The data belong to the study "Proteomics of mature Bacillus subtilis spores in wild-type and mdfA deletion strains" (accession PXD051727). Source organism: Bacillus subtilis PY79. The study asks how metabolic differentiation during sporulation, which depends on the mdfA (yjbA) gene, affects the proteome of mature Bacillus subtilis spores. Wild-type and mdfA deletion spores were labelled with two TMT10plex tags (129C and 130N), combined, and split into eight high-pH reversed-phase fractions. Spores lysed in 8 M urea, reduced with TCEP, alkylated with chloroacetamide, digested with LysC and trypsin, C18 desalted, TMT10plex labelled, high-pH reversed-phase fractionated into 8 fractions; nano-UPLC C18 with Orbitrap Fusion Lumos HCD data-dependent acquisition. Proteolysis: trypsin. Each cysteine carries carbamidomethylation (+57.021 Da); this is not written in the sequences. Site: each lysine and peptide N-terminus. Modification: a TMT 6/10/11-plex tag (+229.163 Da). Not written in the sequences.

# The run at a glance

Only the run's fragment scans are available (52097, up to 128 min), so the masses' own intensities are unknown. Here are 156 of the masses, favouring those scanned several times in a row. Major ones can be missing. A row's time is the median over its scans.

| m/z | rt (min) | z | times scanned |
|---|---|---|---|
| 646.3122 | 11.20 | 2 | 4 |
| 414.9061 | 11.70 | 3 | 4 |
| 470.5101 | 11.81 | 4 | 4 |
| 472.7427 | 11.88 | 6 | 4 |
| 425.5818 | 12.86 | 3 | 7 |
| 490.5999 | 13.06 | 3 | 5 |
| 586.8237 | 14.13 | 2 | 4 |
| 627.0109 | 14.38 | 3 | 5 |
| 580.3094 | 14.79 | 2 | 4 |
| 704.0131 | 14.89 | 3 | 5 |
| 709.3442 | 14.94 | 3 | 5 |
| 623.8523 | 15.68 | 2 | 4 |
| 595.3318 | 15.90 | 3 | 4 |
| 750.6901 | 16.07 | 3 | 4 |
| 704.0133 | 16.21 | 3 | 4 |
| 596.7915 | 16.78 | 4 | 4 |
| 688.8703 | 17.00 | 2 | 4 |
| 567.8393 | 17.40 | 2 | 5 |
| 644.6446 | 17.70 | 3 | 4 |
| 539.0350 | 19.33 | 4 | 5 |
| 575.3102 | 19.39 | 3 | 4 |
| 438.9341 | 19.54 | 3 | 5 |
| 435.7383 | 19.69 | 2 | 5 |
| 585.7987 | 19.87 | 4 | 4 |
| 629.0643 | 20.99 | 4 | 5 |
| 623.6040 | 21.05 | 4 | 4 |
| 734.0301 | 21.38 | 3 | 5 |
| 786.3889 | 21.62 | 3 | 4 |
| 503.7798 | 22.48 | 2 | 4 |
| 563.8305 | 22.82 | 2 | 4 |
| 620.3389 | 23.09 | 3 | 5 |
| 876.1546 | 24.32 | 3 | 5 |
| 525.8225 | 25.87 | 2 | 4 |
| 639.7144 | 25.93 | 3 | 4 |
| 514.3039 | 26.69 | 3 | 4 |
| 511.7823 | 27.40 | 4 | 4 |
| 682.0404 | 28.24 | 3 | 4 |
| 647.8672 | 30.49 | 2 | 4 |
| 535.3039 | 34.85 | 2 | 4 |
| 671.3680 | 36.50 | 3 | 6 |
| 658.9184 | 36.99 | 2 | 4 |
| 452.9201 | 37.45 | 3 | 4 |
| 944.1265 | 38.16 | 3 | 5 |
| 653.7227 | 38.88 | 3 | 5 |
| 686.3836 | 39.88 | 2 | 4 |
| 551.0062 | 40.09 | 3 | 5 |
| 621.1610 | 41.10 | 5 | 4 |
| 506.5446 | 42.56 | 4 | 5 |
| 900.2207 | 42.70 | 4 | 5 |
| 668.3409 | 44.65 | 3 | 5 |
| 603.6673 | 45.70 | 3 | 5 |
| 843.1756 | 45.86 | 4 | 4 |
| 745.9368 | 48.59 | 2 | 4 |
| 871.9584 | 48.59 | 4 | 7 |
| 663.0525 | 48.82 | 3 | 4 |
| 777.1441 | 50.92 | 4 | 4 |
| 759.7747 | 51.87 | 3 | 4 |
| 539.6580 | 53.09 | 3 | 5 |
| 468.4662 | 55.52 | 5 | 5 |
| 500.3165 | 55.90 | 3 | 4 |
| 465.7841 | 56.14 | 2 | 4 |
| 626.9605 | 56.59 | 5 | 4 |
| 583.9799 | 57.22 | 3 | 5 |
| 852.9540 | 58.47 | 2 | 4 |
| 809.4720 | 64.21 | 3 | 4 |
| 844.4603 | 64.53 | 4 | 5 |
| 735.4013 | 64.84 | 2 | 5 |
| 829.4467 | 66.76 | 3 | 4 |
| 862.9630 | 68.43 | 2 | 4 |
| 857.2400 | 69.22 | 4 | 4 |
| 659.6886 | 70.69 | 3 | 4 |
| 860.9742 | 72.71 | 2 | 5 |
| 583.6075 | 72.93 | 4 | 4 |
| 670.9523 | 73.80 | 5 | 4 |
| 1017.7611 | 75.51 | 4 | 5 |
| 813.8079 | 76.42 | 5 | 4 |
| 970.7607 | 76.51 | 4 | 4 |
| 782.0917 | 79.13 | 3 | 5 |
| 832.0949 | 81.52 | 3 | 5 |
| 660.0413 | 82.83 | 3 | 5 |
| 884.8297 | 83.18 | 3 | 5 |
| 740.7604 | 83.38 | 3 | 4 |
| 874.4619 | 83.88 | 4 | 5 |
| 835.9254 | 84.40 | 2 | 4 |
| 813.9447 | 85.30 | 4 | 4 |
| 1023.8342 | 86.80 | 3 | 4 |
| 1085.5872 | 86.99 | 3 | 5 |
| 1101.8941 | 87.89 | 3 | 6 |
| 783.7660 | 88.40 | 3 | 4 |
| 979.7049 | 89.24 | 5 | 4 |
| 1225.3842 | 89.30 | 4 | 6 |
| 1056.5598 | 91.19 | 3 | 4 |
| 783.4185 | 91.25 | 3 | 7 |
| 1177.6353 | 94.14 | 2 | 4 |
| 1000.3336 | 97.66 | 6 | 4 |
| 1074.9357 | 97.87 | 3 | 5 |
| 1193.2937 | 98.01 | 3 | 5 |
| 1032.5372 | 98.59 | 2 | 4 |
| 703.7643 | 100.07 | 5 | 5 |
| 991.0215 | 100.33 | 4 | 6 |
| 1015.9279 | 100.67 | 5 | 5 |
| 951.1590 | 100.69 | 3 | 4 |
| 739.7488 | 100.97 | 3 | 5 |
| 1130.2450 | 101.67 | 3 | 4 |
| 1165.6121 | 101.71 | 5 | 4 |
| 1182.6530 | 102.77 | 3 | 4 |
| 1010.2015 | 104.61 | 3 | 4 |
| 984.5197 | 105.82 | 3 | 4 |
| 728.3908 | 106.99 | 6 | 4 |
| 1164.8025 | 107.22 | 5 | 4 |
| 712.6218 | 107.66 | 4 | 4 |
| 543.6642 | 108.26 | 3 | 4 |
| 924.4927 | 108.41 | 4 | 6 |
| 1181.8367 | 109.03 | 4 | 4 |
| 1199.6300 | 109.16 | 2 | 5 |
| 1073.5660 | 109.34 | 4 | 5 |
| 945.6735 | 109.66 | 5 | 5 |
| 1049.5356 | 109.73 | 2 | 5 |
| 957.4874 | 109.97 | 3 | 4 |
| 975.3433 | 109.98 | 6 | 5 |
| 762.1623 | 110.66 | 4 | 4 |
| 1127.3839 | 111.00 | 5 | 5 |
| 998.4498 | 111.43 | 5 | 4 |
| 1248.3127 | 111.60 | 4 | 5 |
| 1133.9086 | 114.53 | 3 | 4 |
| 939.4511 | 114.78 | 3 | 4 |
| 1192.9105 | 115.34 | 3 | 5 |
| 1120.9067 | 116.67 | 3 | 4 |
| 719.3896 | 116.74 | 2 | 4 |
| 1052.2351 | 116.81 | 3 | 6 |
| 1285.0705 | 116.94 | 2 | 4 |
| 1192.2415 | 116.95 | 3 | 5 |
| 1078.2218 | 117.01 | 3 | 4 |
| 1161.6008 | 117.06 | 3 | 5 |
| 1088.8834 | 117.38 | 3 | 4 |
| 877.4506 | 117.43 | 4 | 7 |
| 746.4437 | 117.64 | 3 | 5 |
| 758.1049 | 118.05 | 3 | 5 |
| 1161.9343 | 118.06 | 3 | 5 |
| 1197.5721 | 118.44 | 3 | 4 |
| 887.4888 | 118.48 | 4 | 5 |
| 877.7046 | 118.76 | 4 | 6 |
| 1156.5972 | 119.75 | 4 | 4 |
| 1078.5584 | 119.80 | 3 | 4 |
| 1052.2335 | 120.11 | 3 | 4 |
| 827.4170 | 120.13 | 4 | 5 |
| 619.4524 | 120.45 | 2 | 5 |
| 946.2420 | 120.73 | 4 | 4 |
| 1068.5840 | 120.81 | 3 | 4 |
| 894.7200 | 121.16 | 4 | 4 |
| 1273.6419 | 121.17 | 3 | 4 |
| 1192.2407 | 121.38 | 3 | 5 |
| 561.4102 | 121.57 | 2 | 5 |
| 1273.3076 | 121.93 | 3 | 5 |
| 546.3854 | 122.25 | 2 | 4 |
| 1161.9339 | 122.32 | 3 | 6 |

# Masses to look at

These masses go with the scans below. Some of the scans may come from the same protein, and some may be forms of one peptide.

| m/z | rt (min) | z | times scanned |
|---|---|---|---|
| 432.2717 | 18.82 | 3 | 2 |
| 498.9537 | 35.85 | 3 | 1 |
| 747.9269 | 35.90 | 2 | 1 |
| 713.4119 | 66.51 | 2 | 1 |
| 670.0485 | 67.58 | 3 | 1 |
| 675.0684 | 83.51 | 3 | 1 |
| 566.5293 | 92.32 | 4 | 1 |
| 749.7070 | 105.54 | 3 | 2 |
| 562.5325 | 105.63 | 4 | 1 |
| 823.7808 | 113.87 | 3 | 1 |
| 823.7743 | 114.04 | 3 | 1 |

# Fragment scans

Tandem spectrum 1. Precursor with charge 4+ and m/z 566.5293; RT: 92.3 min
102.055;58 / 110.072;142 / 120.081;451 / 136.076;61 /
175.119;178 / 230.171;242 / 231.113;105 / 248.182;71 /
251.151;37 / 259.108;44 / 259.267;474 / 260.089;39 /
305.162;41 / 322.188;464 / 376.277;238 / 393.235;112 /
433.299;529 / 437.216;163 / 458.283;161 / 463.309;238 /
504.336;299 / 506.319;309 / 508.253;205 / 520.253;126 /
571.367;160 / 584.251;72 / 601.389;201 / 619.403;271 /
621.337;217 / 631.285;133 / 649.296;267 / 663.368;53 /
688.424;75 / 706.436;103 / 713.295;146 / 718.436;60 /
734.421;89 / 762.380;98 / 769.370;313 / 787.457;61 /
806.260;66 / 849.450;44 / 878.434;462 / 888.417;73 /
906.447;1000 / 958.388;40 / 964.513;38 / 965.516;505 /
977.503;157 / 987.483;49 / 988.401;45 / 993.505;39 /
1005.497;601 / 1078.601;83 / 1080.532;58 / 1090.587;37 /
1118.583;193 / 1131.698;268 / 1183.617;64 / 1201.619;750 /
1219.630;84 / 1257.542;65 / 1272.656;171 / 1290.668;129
Fragment assignments: Imm-E 102.055, Imm-H 110.072, Imm-F 120.081, y1 175.119, intact tag 230.171, y3 437.216, y4-CH4SO 520.253, y4 584.251, y5-CH4SO 649.296, y5 713.295, y6-CH4SO 762.380, b5 769.370, b6-H2O 888.417, a7 977.503, b15^2 987.483, b7 1005.497, a8 1090.587, b8 1118.583, b9-H2O 1201.619, b9 1219.630, b10-H2O 1272.656, b10 1290.668
Proposed peptide: DHTADHVITAFIEM(ox)FDR 0.99
Source protein: Cysteine--tRNA ligase (cysS, Q06752)

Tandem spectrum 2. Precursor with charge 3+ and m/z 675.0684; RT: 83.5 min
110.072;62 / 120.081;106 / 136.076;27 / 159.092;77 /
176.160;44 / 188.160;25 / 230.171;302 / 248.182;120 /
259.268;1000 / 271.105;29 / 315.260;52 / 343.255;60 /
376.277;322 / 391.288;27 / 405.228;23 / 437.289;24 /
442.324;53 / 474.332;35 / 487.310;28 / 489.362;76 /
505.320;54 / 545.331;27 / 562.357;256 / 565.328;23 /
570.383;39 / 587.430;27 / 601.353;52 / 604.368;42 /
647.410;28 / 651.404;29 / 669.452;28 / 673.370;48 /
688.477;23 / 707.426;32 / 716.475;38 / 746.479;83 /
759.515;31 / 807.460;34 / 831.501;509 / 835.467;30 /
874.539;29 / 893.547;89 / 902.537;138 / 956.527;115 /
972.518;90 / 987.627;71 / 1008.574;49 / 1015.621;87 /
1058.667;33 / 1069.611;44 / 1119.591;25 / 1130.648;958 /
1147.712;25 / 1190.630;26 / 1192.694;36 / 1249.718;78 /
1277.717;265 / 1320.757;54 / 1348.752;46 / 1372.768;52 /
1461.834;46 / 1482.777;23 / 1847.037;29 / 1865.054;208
Fragment assignments: Imm-F 120.081, Imm-W 159.092, intact tag 230.171, y1 376.277, y2-NH3 545.331, y2 562.357, b1 587.430, a2 688.477, b2 716.475, y4 746.479, b3 831.501, a4 874.539, y5 893.547, b4 902.537, a5 987.627, y6 1008.574, b5 1015.621, b6 1130.648, y8 1192.694, a7 1249.718, b7 1277.717, a8 1320.757, b8 1348.752, b9 1461.834
Proposed peptide: KEDALDFALWK 0.99
Source protein: Cysteine--tRNA ligase (cysS, Q06752)

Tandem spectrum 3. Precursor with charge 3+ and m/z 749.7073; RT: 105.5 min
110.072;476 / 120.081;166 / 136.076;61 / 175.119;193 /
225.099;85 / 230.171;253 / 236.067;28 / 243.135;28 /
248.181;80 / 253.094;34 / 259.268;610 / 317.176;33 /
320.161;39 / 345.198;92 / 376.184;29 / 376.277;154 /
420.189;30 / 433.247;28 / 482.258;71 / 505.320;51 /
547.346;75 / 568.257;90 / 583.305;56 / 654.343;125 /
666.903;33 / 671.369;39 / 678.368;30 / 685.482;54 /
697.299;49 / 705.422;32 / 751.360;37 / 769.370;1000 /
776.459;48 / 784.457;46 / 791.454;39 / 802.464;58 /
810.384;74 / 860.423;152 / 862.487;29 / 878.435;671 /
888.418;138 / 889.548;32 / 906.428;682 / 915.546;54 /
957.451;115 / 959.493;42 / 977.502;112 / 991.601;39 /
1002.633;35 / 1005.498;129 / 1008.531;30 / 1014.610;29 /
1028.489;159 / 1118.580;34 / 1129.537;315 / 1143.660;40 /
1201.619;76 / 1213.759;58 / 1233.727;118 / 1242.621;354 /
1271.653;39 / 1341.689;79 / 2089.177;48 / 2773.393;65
Relative to scan 1, the neutral mass is about 15.99 Da lighter. Recurring here: scan 1's b5, b7, b8 and y1. Shifted by that mass: scan 1's y4 to 568.257, y5 to 697.299.
Fragment assignments: Imm-H 110.072, Imm-F 120.081, y1 175.119, internal-DH-CO 225.099, intact tag 230.171, internal-IE 243.135, internal-DH 253.094, internal-TAF 320.161, b1 345.198, b5-H2O^2 376.184, y3-NH3 420.189, internal-ITAF 433.247, b2 482.258, y4 568.257, b3 583.305, b4 654.343, y5 697.299, b5-H2O 751.360, b5 769.370, y6 810.384, a6 878.435, b6-H2O 888.418, b6 906.428, y7 957.451, a7 977.502, b7 1005.498, y8 1028.489, b8 1118.580, y9 1129.537, b9-H2O 1201.619, y10 1242.621, y11 1341.689
Proposed peptide: DHTADHVITAFIEMFDR 0.99
Source protein: Cysteine--tRNA ligase (cysS, Q06752)

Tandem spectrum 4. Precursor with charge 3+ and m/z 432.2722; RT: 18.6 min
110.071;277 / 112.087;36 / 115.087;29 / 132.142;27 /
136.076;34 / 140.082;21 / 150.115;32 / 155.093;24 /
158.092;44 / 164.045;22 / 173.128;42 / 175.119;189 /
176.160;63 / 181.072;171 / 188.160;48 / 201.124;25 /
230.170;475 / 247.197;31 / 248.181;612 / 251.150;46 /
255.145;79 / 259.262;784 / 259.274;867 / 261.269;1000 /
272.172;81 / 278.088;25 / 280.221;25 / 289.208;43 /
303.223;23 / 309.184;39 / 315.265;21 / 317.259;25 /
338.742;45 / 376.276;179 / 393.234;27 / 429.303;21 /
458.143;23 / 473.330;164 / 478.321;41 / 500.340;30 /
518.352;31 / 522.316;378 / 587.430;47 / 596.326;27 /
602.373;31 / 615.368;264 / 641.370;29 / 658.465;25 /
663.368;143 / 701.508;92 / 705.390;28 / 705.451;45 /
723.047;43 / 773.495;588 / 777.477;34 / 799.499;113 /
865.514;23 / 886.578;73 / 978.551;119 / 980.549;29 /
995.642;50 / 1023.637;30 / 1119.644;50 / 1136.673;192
Fragment assignments: Imm-H 110.071, Imm-R-NH3 112.087, y1-NH3 158.092, y1 175.119, intact tag 230.170, y2-NH3 255.145, y2 272.172, y4 522.316, b1 587.430, b2 658.465, b3 773.495, b4 886.578, a5 995.642, b5 1023.637
Proposed peptide: KADLHPR 0.99
Source protein: Cysteine--tRNA ligase (cysS, Q06752)

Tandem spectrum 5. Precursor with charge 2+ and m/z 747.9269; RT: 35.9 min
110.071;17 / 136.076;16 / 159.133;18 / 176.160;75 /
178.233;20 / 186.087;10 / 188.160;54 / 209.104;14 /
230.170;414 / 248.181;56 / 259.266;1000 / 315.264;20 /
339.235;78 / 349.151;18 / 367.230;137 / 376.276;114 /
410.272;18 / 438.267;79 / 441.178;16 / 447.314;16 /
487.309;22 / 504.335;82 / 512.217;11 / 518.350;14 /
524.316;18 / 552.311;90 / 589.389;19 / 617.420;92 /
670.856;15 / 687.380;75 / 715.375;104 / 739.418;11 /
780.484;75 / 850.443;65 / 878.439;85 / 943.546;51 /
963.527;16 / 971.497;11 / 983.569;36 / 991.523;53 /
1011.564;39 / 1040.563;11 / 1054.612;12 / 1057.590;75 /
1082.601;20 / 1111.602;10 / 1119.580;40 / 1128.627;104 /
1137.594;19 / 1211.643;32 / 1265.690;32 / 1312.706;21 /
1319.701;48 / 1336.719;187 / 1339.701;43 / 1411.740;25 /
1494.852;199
Fragment assignments: Imm-H 110.071, Imm-Y 136.076, intact tag 230.170, a1 339.235, internal-ANY 349.151, b1 367.230, y1 376.276, a2 410.272, b2 438.267, internal-NYY 441.178, y2-NH3 487.309, y2 504.335, internal-ANYY 512.217, a3 524.316, b3 552.311, y3 617.420, a4 687.380, b4 715.375, parent-NH3^2 739.418, y4 780.484, a5 850.443, b5 878.439, y5 943.546, a6 963.527, b6 991.523, y6-NH3 1040.563, y6 1057.590, y7-NH3 1111.602, b7 1119.580, y7 1128.627, parent 1494.852
Proposed peptide: HANYYLQK 0.99
Source protein: Cysteine--tRNA ligase (cysS, Q06752)

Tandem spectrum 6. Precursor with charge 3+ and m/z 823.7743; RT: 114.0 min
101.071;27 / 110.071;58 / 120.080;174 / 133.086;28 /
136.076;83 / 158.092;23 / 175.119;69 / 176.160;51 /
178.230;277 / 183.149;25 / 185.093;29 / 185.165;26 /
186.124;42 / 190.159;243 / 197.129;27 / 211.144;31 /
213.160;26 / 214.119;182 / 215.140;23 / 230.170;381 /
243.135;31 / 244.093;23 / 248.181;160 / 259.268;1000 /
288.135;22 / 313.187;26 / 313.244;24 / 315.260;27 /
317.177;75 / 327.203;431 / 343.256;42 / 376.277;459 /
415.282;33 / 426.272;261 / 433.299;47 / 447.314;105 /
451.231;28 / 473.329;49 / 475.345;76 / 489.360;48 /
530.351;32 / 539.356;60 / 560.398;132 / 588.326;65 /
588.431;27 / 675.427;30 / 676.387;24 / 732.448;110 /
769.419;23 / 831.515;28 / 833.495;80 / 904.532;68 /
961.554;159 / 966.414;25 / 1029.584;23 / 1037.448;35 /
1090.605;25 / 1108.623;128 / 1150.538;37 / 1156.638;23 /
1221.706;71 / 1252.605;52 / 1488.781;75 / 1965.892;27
Fragment assignments: Imm-Q 101.071, Imm-F 120.080, intact tag 230.170, y1 376.277, y2 475.345, y3 588.431, y5 831.515, b6 966.414, b7 1037.448, b8 1150.538
Proposed peptide: VMEN(deam)M(ox)DAIIEFVDQLVK 0.35; or VM(ox)EN(deam)MDAIIEFVDQLVK 0.30; or other 0.35
The fragments leave the site open.
Source protein: Cysteine--tRNA ligase (cysS, Q06752), if the peptide is right

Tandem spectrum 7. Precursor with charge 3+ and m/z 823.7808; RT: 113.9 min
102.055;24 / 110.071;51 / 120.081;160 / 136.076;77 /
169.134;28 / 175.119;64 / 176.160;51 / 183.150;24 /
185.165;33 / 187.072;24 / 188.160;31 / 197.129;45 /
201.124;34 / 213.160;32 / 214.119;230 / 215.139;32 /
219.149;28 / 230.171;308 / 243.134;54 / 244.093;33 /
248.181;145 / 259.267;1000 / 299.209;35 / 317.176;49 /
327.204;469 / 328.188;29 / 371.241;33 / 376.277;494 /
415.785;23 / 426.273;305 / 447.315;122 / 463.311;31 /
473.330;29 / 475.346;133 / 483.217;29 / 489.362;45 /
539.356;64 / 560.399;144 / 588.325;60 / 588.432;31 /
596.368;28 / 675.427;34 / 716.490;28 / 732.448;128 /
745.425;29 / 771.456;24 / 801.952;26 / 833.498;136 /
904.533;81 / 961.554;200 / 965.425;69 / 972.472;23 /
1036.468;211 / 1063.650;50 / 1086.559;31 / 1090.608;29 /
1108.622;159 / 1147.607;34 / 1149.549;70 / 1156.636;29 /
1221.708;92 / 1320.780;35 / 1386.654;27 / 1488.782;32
Fragment assignments: Imm-E 102.055, Imm-F 120.081, intact tag 230.171, y1 376.277, y2 475.346, y3 588.432, y4 716.490, b6 965.425, b7-CH4SO 972.472, b7 1036.468, b8 1149.549
Proposed peptide: VM(ox)ENMDAIIEFVDQLVK at M+1 0.45; or VMENM(ox)DAIIEFVDQLVK at M+1 0.45
The fragments leave the site open.
Source protein: Cysteine--tRNA ligase (cysS, Q06752)

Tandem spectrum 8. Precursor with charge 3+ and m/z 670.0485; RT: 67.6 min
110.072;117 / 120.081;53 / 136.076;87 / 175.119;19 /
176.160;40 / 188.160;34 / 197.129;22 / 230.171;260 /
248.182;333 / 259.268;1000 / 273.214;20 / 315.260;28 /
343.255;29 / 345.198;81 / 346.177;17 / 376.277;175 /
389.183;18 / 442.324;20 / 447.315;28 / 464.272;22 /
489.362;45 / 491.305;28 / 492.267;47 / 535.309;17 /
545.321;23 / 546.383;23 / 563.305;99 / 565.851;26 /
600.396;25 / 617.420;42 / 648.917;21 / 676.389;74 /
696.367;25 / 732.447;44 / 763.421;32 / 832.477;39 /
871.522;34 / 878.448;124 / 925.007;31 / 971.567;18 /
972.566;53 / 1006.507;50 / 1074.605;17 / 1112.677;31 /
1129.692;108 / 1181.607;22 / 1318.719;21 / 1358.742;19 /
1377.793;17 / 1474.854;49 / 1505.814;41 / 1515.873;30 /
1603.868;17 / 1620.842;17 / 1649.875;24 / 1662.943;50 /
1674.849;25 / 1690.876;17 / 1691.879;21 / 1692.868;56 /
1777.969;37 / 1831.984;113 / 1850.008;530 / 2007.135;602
Fragment assignments: Imm-F 120.081, intact tag 230.171, b1 345.198, y1 376.277, a2 464.272, y2 489.362, b2 492.267, a3 535.309, b3 563.305, y3-NH3 600.396, y3 617.420, b4 676.389, y4 732.447, b5 763.421, y5-NH3 871.522, b6 878.448, b7 1006.507, y7 1129.692, y11 1515.873, y12 1662.943, parent 2007.135
Proposed peptide: DFALSDQIRDQLK at M+1 0.99
Source protein: Cysteine--tRNA ligase (cysS, Q06752)

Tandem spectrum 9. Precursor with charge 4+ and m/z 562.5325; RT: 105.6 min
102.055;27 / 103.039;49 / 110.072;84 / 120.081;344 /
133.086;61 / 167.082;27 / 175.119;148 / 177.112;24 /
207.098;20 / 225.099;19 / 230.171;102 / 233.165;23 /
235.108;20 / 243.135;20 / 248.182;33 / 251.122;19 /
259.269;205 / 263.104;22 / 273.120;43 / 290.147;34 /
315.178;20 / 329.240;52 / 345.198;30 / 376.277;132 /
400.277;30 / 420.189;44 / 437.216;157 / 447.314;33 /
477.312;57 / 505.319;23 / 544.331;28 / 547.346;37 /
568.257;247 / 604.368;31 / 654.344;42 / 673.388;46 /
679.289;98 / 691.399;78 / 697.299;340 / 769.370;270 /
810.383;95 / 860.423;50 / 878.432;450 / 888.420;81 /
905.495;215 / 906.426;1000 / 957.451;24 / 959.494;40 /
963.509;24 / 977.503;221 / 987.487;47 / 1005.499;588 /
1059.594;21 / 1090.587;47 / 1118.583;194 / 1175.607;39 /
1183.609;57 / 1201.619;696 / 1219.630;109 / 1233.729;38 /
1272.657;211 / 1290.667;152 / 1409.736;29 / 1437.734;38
The same neutral mass as scan 3, at another charge and at about the same time. Recurring here: scan 3's b6, b7, b8, y1, y4, y5, y6 and y7.
Fragment assignments: Imm-E 102.055, Imm-H 110.072, Imm-F 120.081, y1 175.119, intact tag 230.171, internal-FD-CO 235.108, internal-IE 243.135, internal-FD 263.104, y2-NH3 273.120, y2 290.147, b1 345.198, y3-NH3 420.189, y3 437.216, y4 568.257, b4 654.344, y5-H2O 679.289, y5 697.299, b5 769.370, y6 810.383, a6 878.432, b6-H2O 888.420, b6 906.426, y7 957.451, a7 977.503, b7-H2O 987.487, b7 1005.499, a8 1090.587, b8 1118.583, b9-H2O 1201.619, b9 1219.630, b10-H2O 1272.657, b10 1290.667, a11 1409.736, b11 1437.734
Proposed peptide: DHTADHVITAFIEMFDR 0.99
Source protein: Cysteine--tRNA ligase (cysS, Q06752)

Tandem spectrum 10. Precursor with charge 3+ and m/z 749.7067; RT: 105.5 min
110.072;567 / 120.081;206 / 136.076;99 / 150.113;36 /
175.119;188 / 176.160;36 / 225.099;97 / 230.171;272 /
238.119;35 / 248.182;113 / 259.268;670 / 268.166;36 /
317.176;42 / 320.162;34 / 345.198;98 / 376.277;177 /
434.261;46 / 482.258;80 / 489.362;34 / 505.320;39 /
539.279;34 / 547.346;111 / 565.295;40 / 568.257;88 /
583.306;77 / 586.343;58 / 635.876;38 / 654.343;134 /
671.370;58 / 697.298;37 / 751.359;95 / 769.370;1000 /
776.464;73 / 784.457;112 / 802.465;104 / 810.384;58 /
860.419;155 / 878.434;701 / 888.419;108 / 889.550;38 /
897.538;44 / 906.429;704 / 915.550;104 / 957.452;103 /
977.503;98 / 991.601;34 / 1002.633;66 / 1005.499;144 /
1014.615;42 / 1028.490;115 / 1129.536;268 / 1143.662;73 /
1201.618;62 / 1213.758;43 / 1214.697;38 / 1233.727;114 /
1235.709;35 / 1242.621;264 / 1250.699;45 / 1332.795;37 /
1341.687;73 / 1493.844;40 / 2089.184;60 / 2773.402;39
The same precursor as scan 3 and at about the same time. The peaks in common include that scan's y4, y5, y6, y7, y8, y9, y10 and y11.
Fragment assignments: Imm-H 110.072, Imm-F 120.081, y1 175.119, intact tag 230.171, internal-TAF 320.162, b1 345.198, b2 482.258, b3-H2O 565.295, y4 568.257, b3 583.306, b4 654.343, y5 697.298, b5-H2O 751.359, b5 769.370, y6 810.384, a6 878.434, b6-H2O 888.419, b6 906.429, y7 957.452, a7 977.503, b7 1005.499, y8 1028.490, y9 1129.536, b9-H2O 1201.618, y10 1242.621, y11 1341.687
Proposed peptide: DHTADHVITAFIEMFDR 0.99
Source protein: Cysteine--tRNA ligase (cysS, Q06752)

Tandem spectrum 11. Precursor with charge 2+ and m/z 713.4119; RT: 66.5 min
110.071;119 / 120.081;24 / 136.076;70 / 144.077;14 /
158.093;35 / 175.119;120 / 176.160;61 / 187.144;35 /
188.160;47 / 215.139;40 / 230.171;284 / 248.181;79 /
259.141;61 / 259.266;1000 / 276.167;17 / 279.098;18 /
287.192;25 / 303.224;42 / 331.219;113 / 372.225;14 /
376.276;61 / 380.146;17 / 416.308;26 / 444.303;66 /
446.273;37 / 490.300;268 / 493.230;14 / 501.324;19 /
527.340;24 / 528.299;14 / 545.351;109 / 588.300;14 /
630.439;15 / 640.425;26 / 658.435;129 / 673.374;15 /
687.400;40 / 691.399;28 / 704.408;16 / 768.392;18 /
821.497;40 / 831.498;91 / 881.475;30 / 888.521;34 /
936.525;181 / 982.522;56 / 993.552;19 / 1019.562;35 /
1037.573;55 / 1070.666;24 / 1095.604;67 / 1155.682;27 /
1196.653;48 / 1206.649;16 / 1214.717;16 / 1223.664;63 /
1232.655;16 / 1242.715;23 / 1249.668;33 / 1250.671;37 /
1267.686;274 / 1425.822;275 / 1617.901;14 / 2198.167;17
Fragment assignments: Imm-Y 136.076, y1-NH3 158.093, y1 175.119, intact tag 230.171, y2-NH3 259.141, y2 276.167, a1 303.224, b1 331.219, y3-NH3 372.225, internal-YN(deam)T 380.146, a2 416.308, b2 444.303, y4 490.300, internal-TLYN(deam) 493.230, b3-H2O 527.340, b3 545.351, y5-NH3 588.300, a4 630.439, b4-H2O 640.425, b4 658.435, parent-H2O^2 704.408, y6 768.392, b5 821.497, y7 881.475, b6 936.525, y8 982.522, b7-H2O 1019.562, b7 1037.573, y9 1095.604, parent 1425.822
Proposed peptide: TITLYN(deam)TLTR 0.99
Source protein: Cysteine--tRNA ligase (cysS, Q06752)

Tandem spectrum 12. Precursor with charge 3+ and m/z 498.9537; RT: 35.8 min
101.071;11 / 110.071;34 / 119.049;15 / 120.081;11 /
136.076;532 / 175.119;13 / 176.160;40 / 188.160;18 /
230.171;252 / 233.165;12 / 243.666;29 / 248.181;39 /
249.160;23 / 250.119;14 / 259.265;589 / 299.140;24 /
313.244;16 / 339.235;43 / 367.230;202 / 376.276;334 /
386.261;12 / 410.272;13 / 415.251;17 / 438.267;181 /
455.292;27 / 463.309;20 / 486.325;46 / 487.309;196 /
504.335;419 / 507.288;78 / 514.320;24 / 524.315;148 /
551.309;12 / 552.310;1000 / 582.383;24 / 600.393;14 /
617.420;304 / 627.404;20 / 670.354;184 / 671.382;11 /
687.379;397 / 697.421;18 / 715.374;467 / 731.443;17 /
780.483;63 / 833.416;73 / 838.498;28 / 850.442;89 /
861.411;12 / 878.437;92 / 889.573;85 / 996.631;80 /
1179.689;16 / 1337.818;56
Same neutral mass as scan 5, in a different charge state and at about the same time. Recurring here: that scan's b2, b3, b4, b5, y1, y2, y3 and y4.
Fragment assignments: Imm-Q 101.071, Imm-H 110.071, Imm-Y 136.076, intact tag 230.171, a1 339.235, b1 367.230, y1 376.276, a2 410.272, b2 438.267, y2-H2O 486.325, y2-NH3 487.309, y2 504.335, a3 524.315, b3 552.310, y3-NH3 600.393, y3 617.420, a4 687.379, b4 715.374, y4 780.483, a5 850.442, b5-NH3 861.411, b5 878.437
Proposed peptide: HANYYLQK 0.99
Source protein: Cysteine--tRNA ligase (cysS, Q06752)

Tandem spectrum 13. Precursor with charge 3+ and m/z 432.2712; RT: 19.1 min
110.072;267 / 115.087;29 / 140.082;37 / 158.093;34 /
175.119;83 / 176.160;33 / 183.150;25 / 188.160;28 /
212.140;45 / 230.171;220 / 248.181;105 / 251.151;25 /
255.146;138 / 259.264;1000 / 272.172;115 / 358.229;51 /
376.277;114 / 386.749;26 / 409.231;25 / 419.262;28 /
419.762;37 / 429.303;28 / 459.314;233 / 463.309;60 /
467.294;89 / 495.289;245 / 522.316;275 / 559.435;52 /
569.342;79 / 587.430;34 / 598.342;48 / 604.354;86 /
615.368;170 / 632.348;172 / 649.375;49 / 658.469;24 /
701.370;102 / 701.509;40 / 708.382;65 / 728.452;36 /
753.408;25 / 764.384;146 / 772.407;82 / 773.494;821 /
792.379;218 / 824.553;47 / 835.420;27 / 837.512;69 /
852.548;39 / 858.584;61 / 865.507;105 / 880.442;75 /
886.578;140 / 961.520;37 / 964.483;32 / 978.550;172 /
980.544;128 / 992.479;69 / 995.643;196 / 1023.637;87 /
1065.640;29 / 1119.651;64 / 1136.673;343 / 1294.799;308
The same precursor as scan 4. Recurring here: scan 4's b1, b2, b3, b4, b5, y1, y2 and y4.
Fragment assignments: Imm-H 110.072, y1-NH3 158.093, y1 175.119, intact tag 230.171, y2-NH3 255.146, y2 272.172, y3 409.231, y4 522.316, a1 559.435, b1 587.430, b2 658.469, y6 708.382, b3 773.494, a4 858.584, b4 886.578, a5 995.643, b5 1023.637, parent 1294.799
Proposed peptide: KADLHPR 0.99
Source protein: Cysteine--tRNA ligase (cysS, Q06752)

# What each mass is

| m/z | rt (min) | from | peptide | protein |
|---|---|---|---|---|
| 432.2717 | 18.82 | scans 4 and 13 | KADLHPR | cysS |
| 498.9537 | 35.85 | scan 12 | HANYYLQK | cysS |
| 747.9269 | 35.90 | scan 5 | HANYYLQK | cysS |
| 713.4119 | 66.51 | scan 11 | TITLYN(deam)TLTR | cysS |
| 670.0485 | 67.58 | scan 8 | DFALSDQIRDQLK at M+1 | cysS |
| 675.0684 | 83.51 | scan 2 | KEDALDFALWK | cysS |
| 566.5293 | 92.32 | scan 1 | DHTADHVITAFIEM(ox)FDR | cysS |
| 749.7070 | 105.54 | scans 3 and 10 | DHTADHVITAFIEMFDR | cysS |
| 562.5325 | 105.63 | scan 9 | DHTADHVITAFIEMFDR | cysS |
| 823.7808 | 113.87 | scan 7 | VM(ox)ENMDAIIEFVDQLVK at M+1 (site uncertain) | cysS |
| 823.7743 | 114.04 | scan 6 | VMEN(deam)M(ox)DAIIEFVDQLVK (only a guess) | cysS, if the peptide is right |

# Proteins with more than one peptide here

- Scans 1, 2, 3, 4, 5, 7, 8, 9, 10, 11, 12 and 13: 7 peptides of Cysteine--tRNA ligase (cysS, Q06752). These scans cover residues 2-11, 108-131, 175-185, 377-401 and 435-447 of its 466 residues. Scan 6 may belong here too.